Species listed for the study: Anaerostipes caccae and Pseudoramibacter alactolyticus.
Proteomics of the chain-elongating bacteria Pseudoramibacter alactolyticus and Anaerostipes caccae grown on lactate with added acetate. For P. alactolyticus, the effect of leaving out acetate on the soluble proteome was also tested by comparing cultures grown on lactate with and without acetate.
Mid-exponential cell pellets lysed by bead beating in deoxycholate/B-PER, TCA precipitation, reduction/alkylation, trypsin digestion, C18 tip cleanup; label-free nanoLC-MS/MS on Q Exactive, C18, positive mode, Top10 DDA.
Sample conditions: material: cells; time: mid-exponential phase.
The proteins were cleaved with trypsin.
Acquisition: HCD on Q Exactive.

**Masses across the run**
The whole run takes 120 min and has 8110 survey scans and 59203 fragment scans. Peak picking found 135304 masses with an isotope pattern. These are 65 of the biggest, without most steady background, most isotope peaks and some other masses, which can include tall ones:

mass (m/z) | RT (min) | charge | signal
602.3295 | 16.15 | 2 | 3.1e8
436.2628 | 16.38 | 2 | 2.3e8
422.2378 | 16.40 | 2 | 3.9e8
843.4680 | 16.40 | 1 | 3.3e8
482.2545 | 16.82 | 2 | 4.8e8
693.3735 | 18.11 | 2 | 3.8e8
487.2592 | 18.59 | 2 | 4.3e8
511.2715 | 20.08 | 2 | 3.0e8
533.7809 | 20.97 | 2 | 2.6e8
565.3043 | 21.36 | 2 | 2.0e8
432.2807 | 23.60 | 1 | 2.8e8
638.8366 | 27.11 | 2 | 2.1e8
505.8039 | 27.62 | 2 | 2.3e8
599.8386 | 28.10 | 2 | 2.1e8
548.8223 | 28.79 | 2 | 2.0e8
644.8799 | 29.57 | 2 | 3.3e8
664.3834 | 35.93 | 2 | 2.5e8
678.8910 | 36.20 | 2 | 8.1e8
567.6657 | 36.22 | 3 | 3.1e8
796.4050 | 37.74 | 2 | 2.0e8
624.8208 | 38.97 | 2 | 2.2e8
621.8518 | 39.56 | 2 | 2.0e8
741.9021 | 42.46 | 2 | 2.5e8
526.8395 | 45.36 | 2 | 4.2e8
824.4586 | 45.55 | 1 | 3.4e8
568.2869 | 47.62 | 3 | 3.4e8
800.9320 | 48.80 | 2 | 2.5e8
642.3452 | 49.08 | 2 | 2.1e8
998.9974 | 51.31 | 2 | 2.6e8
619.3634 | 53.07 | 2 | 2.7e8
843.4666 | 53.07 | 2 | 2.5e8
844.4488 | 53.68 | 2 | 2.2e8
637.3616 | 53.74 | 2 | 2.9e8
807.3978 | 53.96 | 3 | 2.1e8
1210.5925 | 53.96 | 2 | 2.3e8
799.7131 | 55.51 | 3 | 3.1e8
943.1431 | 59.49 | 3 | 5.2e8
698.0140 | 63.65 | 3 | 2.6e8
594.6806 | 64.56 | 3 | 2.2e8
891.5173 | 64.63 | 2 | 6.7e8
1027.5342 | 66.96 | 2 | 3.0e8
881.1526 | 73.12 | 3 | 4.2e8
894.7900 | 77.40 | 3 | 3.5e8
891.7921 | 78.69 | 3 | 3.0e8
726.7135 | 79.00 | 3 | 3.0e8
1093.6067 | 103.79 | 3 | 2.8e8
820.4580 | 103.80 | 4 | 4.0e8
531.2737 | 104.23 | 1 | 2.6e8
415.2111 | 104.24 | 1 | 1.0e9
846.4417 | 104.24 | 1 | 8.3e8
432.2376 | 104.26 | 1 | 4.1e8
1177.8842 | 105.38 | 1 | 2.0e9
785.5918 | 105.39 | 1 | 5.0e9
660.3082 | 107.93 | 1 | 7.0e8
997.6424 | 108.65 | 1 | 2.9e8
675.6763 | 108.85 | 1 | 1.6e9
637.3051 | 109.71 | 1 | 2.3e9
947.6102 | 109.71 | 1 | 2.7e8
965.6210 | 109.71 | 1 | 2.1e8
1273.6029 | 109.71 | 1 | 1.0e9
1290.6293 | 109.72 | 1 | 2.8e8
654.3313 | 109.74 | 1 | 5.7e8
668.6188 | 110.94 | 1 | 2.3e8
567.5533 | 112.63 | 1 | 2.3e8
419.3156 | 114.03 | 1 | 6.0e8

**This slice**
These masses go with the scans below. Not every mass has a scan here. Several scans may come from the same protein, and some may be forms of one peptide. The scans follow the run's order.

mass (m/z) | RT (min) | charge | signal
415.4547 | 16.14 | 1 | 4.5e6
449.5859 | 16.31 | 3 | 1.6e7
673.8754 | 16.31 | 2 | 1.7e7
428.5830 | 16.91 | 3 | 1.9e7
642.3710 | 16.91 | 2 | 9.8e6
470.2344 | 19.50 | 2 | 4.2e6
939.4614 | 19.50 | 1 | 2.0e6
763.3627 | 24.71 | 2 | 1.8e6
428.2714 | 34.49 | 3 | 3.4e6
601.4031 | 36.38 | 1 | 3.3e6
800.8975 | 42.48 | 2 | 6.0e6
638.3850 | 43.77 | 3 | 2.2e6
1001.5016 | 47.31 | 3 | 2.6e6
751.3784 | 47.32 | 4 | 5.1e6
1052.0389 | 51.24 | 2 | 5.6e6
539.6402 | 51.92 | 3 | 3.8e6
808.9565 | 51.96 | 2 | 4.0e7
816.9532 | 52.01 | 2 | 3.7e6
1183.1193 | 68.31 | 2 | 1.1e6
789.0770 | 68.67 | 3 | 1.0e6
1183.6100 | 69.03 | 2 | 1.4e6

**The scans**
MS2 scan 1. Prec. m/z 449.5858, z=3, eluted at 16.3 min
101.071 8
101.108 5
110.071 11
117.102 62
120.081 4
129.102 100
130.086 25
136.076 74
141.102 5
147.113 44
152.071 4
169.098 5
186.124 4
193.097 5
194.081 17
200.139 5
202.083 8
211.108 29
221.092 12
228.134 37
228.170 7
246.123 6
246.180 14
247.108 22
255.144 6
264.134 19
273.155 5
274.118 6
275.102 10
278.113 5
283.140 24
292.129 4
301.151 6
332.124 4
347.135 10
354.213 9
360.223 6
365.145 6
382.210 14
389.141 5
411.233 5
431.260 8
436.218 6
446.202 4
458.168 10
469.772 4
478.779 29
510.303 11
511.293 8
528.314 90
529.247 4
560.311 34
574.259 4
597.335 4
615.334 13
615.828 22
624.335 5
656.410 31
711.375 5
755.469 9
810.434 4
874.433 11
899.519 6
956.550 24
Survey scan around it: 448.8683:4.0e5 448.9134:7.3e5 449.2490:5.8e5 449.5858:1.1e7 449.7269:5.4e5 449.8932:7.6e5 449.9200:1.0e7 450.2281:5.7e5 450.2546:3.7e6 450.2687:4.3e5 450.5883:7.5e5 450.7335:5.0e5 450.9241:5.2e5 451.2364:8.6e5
Possible sequences: {"VQYGGSVKPANVK": "99%"}
Peaks accounted for:
101.071 → Q immonium
101.108 → K immonium
129.102 → y1-H2O
130.086 → y1-NH3
136.076 → Y immonium
141.102 → internal PA-CO
147.113 → y1
169.098 → internal PA
193.097 → internal YG-CO
200.139 → a2
202.083 → internal GGS
211.108 → b2-NH3
221.092 → internal YG
228.134 → b2
228.170 → y2-H2O
246.180 → y2
264.134 → internal QY-CO
278.113 → internal YGG
283.140 → internal PAN
292.129 → internal QY
301.151 → internal GGSV
360.223 → y3
365.145 → internal YGGS
382.210 → internal PANV
411.233 → internal KPAN
431.260 → y4
469.772 → y10-H2O^2
478.779 → y10^2
511.293 → y5-NH3
528.314 → y5
560.311 → y11^2
574.259 → b6-H2O
615.334 → y12-H2O^2
615.828 → y12-NH3^2
624.335 → y12^2
656.410 → y6
755.469 → y7
899.519 → y9
956.550 → y10

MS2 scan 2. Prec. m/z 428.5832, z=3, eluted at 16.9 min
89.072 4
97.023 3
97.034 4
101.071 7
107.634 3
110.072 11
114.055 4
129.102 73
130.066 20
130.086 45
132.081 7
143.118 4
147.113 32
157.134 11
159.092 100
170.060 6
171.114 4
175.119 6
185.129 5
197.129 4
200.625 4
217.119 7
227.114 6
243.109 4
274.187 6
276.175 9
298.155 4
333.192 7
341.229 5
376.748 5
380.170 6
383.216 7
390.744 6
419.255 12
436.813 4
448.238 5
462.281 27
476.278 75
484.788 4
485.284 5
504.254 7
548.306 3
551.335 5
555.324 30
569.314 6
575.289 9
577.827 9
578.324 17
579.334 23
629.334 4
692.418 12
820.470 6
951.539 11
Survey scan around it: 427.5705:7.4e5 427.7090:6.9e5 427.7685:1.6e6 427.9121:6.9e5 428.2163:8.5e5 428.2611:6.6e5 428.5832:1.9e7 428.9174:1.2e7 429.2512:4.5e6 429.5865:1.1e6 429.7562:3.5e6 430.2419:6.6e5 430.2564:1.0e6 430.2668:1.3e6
Possible sequences: {"SRRPVIAGNWK": "99%"}
Peaks accounted for:
129.102 → y1-H2O
130.086 → y1-NH3
147.113 → y1
157.134 → internal IA-CO
159.092 → W immonium
185.129 → internal IA
197.129 → internal PV
200.625 → b3^2
227.114 → b2-NH3
243.109 → internal AGN
333.192 → y2
383.216 → b3-NH3
390.744 → b7^2
419.255 → b8^2
476.278 → b9^2
504.254 → y4
569.314 → b10^2
575.289 → y5
579.334 → b5-NH3
692.418 → b6-NH3
820.470 → b8-NH3
951.539 → b9

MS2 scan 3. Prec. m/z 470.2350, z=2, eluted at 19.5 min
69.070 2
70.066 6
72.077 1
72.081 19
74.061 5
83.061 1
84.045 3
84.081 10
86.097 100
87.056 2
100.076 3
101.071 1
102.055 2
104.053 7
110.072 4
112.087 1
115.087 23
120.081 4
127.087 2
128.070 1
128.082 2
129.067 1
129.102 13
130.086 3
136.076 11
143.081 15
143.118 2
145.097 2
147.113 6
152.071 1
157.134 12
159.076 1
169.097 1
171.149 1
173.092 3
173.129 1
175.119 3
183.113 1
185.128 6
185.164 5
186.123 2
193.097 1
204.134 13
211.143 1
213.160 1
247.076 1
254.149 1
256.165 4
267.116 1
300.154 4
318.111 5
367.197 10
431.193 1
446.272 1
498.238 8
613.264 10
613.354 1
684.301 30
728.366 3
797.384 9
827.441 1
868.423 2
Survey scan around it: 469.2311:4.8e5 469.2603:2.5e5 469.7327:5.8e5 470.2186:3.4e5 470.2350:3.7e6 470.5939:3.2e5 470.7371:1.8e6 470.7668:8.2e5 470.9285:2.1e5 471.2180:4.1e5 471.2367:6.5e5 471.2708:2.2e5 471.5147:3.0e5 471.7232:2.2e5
Possible sequences: {"AAIADMYGK": "99%"}
Peaks accounted for:
84.081 → K-NH3 immonium
86.097 → L/I immonium
104.053 → M immonium
115.087 → a2
129.102 → y1-H2O
130.086 → y1-NH3
136.076 → Y immonium
143.081 → b2
147.113 → y1
157.134 → internal AI-CO
185.128 → internal AI
186.123 → y2-H2O
204.134 → y2
247.076 → internal DM
256.165 → b3
300.154 → internal IAD
318.111 → internal ADM
367.197 → y3
431.193 → internal IADM
498.238 → y4
613.264 → y5
684.301 → y6
797.384 → y7
868.423 → y8

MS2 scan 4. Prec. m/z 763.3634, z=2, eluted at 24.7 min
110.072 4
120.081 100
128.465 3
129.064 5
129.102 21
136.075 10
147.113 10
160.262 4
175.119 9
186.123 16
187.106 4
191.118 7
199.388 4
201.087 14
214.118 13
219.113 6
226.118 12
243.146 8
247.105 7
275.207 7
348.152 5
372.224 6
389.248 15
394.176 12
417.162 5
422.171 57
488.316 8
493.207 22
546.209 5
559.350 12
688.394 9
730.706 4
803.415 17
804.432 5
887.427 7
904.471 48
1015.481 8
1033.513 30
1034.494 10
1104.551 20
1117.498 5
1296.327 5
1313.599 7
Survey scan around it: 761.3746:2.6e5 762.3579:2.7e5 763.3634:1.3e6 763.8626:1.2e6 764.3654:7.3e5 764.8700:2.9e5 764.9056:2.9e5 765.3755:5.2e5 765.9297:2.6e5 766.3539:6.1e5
Possible sequences: {"(-17.03)-QYFAETDEAVNKK": "99%"}
Peaks accounted for:
120.081 → F immonium
129.102 → y1-H2O
136.075 → Y immonium
147.113 → y1
186.123 → internal VN-CO
191.118 → internal FA-CO
201.087 → internal AE
214.118 → internal VN
219.113 → internal FA
243.146 → internal NK
247.105 → a2
275.207 → y2
348.152 → internal FAE
372.224 → y3-NH3
389.248 → y3
394.176 → a3
417.162 → internal AETD
422.171 → b3
488.316 → y4
493.207 → b4
559.350 → y5
688.394 → y6
803.415 → y7
904.471 → y8
1033.513 → y9
1104.551 → y10

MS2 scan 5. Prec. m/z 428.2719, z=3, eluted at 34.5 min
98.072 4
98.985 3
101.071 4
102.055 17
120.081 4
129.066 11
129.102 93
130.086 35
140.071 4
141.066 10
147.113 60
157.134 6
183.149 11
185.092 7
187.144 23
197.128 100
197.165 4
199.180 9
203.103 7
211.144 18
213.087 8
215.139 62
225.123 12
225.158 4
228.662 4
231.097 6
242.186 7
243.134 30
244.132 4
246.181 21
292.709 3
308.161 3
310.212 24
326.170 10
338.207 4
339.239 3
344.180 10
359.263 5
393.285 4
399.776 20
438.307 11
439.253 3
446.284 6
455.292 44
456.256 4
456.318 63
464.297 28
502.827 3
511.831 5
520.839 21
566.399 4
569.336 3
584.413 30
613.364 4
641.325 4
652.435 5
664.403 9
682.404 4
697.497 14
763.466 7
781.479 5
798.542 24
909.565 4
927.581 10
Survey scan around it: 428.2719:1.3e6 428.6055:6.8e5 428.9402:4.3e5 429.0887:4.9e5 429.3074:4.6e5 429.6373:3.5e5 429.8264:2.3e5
Possible sequences: {"ELIETLKPLVK": "99%"}
Peaks accounted for:
102.055 → a1
129.102 → y1-H2O
130.086 → y1-NH3
147.113 → y1
183.149 → internal PL-CO
203.103 → internal ET-CO
211.144 → internal PL
213.087 → internal ET-H2O
215.139 → a2
225.123 → b2-H2O
228.662 → y4^2
231.097 → internal ET
242.186 → internal LK
243.134 → b2
246.181 → y2
292.709 → y5^2
310.212 → internal PLV
326.170 → internal IET-H2O
338.207 → b3-H2O
339.239 → internal LKP
344.180 → internal IET
359.263 → y3
399.776 → y7^2
438.307 → y4-H2O
455.292 → y8-H2O^2
456.318 → y4
464.297 → y8^2
511.831 → y9-H2O^2
520.839 → y9^2
584.413 → y5
697.497 → y6
798.542 → y7
927.581 → y8

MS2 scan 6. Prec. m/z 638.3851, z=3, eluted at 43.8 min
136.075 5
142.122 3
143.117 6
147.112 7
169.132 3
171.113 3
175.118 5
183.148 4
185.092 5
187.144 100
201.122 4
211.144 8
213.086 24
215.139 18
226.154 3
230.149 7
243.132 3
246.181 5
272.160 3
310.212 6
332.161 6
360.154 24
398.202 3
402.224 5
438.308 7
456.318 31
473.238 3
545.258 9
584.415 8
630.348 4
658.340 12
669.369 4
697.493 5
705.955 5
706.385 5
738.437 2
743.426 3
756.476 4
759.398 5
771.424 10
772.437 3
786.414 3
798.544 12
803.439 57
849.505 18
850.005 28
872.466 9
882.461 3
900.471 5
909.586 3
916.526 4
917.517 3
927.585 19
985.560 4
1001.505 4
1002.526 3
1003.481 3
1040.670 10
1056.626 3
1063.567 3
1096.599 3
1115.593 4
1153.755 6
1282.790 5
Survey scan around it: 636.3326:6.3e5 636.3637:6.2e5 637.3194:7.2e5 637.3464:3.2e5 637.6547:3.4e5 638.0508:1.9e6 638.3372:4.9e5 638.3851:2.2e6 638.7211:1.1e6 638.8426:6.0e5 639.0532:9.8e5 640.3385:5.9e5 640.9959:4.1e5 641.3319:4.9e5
Possible sequences: {"TIGETKELIETLKPLVK at M+1": "99%"}
Peaks accounted for:
143.117 → internal IG-CO
147.112 → y1
171.113 → internal IG
183.148 → internal PL-CO
187.144 → a2
211.144 → internal PL
215.139 → b2
226.154 → internal KP
230.149 → internal TK
243.132 → internal EL
246.181 → y2
272.160 → b3
310.212 → internal PLV
438.308 → y4-H2O
456.318 → y4
584.415 → y5
630.348 → b6
697.493 → y6
705.955 → y12^2
756.476 → y13^2
759.398 → b7
798.544 → y7
849.505 → y15^2
850.005 → y15^2 13C
872.466 → b8
909.586 → y8-H2O
927.585 → y8
985.560 → b9
1040.670 → y9
1096.599 → b10-H2O
1153.755 → y10
1282.790 → y11

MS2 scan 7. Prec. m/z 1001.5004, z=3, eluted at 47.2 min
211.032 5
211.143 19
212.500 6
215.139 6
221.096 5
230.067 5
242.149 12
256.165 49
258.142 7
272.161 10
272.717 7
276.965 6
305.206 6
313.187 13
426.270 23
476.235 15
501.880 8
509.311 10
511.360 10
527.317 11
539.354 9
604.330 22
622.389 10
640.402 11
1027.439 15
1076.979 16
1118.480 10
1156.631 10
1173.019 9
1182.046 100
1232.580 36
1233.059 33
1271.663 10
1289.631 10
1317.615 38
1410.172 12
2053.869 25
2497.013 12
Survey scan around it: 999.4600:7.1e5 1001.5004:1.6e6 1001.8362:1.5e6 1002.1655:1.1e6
Possible sequences: {"ALALGLTPIVC(+57.02)C(+57.02)GETLEEREADKAEEK": "90%"}
Peaks accounted for:
211.143 → internal PI
215.139 → internal LT
242.149 → internal ALG
256.165 → b3
258.142 → y2-H2O
272.161 → internal GLT
426.270 → b5
476.235 → y4
511.360 → a6
539.354 → b6
604.330 → y5
622.389 → b7-H2O
640.402 → b7
1027.439 → y17^2
1076.979 → y18^2
1182.046 → y20^2
1317.615 → y23^2
2053.869 → y17

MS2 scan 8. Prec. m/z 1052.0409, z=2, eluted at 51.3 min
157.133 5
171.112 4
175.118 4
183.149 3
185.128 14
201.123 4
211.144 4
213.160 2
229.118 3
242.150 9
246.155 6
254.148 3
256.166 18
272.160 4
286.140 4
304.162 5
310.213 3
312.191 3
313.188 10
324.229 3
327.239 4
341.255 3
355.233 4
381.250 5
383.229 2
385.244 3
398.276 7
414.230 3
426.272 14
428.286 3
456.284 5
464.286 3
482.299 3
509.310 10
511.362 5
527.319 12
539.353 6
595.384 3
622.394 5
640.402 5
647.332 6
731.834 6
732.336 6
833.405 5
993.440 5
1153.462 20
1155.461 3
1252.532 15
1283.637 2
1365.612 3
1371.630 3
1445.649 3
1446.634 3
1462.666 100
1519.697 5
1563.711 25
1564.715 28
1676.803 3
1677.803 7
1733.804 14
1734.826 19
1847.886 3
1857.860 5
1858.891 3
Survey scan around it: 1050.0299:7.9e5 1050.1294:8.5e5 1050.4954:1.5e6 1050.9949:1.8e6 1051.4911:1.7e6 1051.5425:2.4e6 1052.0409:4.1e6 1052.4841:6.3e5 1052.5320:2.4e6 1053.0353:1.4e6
Possible sequences: {"ALALGLTPIVC(+57.02)C(+57.02)GETLEER at M+1": "99%"}
Peaks accounted for:
157.133 → a2
171.112 → internal LG
175.118 → y1
183.149 → internal PI-CO
185.128 → b2
211.144 → internal PI
213.160 → internal IV
242.150 → internal ALG
254.148 → internal GLT-H2O
256.166 → b3
272.160 → internal GLT
304.162 → y2
310.213 → internal PIV
312.191 → internal LTP
355.233 → internal LALG
385.244 → internal LGLT
398.276 → a5
426.272 → b5
511.362 → a6
539.353 → b6
622.394 → b7-H2O
640.402 → b7
647.332 → y5
731.834 → y12^2
732.336 → y12^2 13C
833.405 → y7
993.440 → y8
1153.462 → y9
1252.532 → y10
1365.612 → y11
1445.649 → y12-NH3
1462.666 → y12
1563.711 → y13
1564.715 → y13 13C
1676.803 → y14
1677.803 → y14 13C
1733.804 → y15

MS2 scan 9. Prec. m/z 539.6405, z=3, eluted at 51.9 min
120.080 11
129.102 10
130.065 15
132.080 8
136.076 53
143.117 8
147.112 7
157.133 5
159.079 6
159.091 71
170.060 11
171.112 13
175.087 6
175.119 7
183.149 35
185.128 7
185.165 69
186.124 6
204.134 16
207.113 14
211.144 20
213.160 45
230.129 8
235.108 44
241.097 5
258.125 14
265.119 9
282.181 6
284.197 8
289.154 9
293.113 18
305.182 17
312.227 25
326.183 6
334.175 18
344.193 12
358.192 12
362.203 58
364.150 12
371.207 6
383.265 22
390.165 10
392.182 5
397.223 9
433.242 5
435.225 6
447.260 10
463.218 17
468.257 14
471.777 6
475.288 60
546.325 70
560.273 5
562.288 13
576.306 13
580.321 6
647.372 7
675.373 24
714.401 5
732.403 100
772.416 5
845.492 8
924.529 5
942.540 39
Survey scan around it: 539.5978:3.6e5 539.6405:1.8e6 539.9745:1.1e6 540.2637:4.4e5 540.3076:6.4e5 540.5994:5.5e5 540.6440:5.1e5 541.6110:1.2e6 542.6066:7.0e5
Possible sequences: {"VIVAYEPIWAIGTGK": "99%"}
Peaks accounted for:
129.102 → y1-H2O
136.076 → Y immonium
143.117 → internal VA-CO
147.112 → y1
157.133 → internal AI-CO
159.091 → W immonium
171.112 → internal VA
183.149 → internal PI-CO
185.128 → internal AI
185.165 → a2
186.124 → y2-H2O
204.134 → y2
207.113 → internal AY-CO
211.144 → internal PI
213.160 → b2
230.129 → internal WA-CO
235.108 → internal AY
258.125 → internal WA
265.119 → internal YE-CO
284.197 → internal IVA
293.113 → internal YE
305.182 → y3
312.227 → b3
334.175 → internal VAY
344.193 → y4-H2O
358.192 → y7-NH3^2
362.203 → y4
364.150 → internal AYE
371.207 → internal IWA
383.265 → b4
390.165 → internal YEP
397.223 → internal PIW
447.260 → internal IVAY
463.218 → internal VAYE
468.257 → internal PIWA
471.777 → y9^2
475.288 → y5
546.325 → b5
647.372 → a6
675.373 → b6
714.401 → y7-H2O
732.403 → y7
772.416 → b7
845.492 → y8
924.529 → y9-H2O
942.540 → y9

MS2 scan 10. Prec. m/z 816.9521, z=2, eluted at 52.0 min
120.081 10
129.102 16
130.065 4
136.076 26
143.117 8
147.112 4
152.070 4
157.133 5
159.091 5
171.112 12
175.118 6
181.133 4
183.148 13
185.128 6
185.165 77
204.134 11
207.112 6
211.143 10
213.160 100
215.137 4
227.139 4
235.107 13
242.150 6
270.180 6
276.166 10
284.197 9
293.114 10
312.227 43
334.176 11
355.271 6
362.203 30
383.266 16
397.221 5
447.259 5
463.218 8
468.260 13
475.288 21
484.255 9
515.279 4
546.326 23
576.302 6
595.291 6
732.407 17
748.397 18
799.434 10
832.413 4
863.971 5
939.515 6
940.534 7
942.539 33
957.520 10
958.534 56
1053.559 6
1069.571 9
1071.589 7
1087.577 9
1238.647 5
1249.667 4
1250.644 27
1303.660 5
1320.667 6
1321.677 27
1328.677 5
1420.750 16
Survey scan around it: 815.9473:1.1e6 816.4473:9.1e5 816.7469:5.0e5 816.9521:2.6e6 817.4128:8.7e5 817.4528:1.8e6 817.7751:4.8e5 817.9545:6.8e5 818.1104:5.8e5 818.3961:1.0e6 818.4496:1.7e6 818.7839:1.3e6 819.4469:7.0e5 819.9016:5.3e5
Compared with scan 9, the neutral mass is about 15.99 Da heavier. Recurring here: scan 9's b2, b3, b4, b5, y1, y2, y4 and y5. Shifted by that mass: scan 9's y7 to 748.397, y9 to 958.534.
Possible sequences: {"VIVAYEPIW(+15.99)AIGTGK": "60%", "VIVAYEP(+15.99)IWAIGTGK": "15%"}
The site of the modification is ambiguous.
Peaks accounted for, assuming the first:
129.102 → y1-H2O
136.076 → Y immonium
143.117 → internal VA-CO
147.112 → y1
157.133 → internal AI-CO
159.091 → W immonium
171.112 → internal VA
183.148 → internal PI-CO
185.128 → internal AI
185.165 → a2
204.134 → y2
207.112 → internal AY-CO
211.143 → internal PI
213.160 → b2
235.107 → internal AY
242.150 → internal AIG
284.197 → internal IVA
293.114 → internal YE
312.227 → b3
334.176 → internal VAY
355.271 → a4
362.203 → y4
383.266 → b4
447.259 → internal IVAY
463.218 → internal VAYE
475.288 → y5
484.255 → internal PIW(+15.99)A
546.326 → b5
748.397 → y7
940.534 → y9-H2O
958.534 → y9
1069.571 → b9-H2O
1087.577 → b9
1250.644 → y11
1303.660 → y12-H2O
1321.677 → y12
1420.750 → y13

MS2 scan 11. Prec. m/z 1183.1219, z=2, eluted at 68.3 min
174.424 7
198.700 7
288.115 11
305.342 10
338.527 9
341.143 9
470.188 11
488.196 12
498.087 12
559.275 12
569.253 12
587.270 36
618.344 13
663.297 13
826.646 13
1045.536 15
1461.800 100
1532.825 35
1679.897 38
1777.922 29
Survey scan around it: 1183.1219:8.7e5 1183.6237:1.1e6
Possible sequences: {"DATAEVVFAPTFVNLTAAVEATK": "90%"}
Peaks accounted for:
288.115 → b3
341.143 → b4-H2O
470.188 → b5-H2O
488.196 → b5
569.253 → b6-H2O
587.270 → b6
618.344 → y6
1461.800 → y14
1532.825 → y15
1679.897 → y16

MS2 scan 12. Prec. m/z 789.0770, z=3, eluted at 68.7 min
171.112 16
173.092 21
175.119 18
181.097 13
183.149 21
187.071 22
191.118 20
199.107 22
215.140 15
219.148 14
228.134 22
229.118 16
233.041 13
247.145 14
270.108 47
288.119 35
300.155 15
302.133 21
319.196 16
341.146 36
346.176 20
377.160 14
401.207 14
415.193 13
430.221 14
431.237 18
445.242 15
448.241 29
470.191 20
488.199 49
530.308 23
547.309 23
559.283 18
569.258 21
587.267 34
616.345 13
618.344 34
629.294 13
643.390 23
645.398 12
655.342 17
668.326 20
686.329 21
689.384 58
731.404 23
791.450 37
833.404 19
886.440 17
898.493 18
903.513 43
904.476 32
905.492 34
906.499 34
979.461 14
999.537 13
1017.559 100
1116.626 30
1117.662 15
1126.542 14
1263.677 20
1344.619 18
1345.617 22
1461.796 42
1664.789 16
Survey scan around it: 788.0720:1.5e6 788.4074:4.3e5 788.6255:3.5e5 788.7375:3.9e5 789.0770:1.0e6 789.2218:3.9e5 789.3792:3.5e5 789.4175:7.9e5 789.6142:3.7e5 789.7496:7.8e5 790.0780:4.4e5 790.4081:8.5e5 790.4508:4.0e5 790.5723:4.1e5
The same neutral mass as scan 11, in a different charge state and at about the same time. Recurring here: that scan's b3, b5, b6, y6 and y14.
Possible sequences: {"DATAEVVFAPTFVNLTAAVEATK": "90%"}
Peaks accounted for:
171.112 → internal AV
173.092 → internal AT
181.097 → internal PT-H2O
187.071 → b2
199.107 → internal PT
215.140 → internal LT
219.148 → internal VF-CO
228.134 → internal NL
229.118 → internal EV
247.145 → internal VF
270.108 → b3-H2O
288.119 → b3
300.155 → internal AEV
302.133 → internal TAE
319.196 → y3
341.146 → b4-H2O
346.176 → internal PTF
445.242 → internal PTFV
448.241 → y4
470.191 → b5-H2O
488.199 → b5
547.309 → y5
569.258 → b6-H2O
587.267 → b6
618.344 → y6
668.326 → b7-H2O
686.329 → b7
689.384 → y7
731.404 → y14^2
833.404 → b8
903.513 → y9
1017.559 → y10
1116.626 → y11
1461.796 → y14

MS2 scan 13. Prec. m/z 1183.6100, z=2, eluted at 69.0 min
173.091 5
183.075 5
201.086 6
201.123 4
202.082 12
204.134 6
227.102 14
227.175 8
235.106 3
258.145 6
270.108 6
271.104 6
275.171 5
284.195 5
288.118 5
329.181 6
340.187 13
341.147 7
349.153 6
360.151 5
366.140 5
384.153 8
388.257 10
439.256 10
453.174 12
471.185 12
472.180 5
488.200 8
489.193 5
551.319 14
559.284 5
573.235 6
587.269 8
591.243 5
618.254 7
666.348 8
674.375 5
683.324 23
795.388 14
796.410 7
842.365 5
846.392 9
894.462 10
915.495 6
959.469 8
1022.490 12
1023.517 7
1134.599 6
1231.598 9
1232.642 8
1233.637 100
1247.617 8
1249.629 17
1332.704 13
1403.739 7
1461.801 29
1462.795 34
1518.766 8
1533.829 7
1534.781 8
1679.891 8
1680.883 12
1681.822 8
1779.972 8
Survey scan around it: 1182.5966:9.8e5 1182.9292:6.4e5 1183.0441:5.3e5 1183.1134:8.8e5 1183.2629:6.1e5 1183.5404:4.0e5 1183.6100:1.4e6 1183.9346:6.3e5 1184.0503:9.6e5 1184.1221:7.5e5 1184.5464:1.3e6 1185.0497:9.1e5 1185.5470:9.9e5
Compared with scan 11, the neutral mass is about 0.98 Da heavier. Shared peaks include that scan's b3, b5 and b6. Moved by the same mass: that scan's y14 to 1462.795, y15 to 1533.829, y16 to 1680.883.
Possible sequences: {"DATAEVVFAPTFVN(+0.98)LTAAVEATK": "65%"}
Peaks accounted for:
270.108 → b3-H2O
288.118 → b3
341.147 → b4-H2O
488.200 → b5
587.269 → b6
674.375 → y13-H2O^2
1231.598 → b12-H2O
1249.629 → b12
1462.795 → y14
1533.829 → y15
1680.883 → y16
1779.972 → y17

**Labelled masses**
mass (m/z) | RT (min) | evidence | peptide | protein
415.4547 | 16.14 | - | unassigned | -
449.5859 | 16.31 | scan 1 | VQYGGSVKPANVK | tpiA
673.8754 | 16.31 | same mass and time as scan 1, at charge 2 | VQYGGSVKPANVK | tpiA
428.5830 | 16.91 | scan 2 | SRRPVIAGNWK | tpiA
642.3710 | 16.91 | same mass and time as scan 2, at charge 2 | SRRPVIAGNWK | tpiA
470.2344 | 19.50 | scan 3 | AAIADMYGK | tpiA
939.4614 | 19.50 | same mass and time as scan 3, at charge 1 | AAIADMYGK | tpiA
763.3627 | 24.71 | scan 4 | (-17.03)-QYFAETDEAVNKK | tpiA
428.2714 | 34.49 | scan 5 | ELIETLKPLVK | tpiA
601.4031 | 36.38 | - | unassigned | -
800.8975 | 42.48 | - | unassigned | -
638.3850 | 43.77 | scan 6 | TIGETKELIETLKPLVK at M+1 | tpiA
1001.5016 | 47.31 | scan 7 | ALALGLTPIVC(+57.02)C(+57.02)GETLEEREADKAEEK | tpiA
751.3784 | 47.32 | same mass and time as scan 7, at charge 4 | ALALGLTPIVC(+57.02)C(+57.02)GETLEEREADKAEEK | tpiA
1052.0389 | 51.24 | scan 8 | ALALGLTPIVC(+57.02)C(+57.02)GETLEER at M+1 | tpiA
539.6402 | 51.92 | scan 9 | VIVAYEPIWAIGTGK | tpiA
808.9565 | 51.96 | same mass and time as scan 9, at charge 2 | VIVAYEPIWAIGTGK | tpiA
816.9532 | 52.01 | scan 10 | VIVAYEPIW(+15.99)AIGTGK (uncertain) | tpiA, if the peptide is right
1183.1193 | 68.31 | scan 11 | DATAEVVFAPTFVNLTAAVEATK | tpiA
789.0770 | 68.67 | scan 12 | DATAEVVFAPTFVNLTAAVEATK | tpiA
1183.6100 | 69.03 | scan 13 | DATAEVVFAPTFVN(+0.98)LTAAVEATK (uncertain) | tpiA, if the peptide is right

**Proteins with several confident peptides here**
- Scans 1, 2, 3, 4, 5, 6, 7, 8, 9, 11 and 12: 10 peptides of Triosephosphate isomerase (tpiA, E6MEK9). These scans cover residues 2-12, 16-55, 100-112, 116-142, 160-174, 190-198 and 206-218 of its 248 residues. Scans 10 and 13 may belong here too.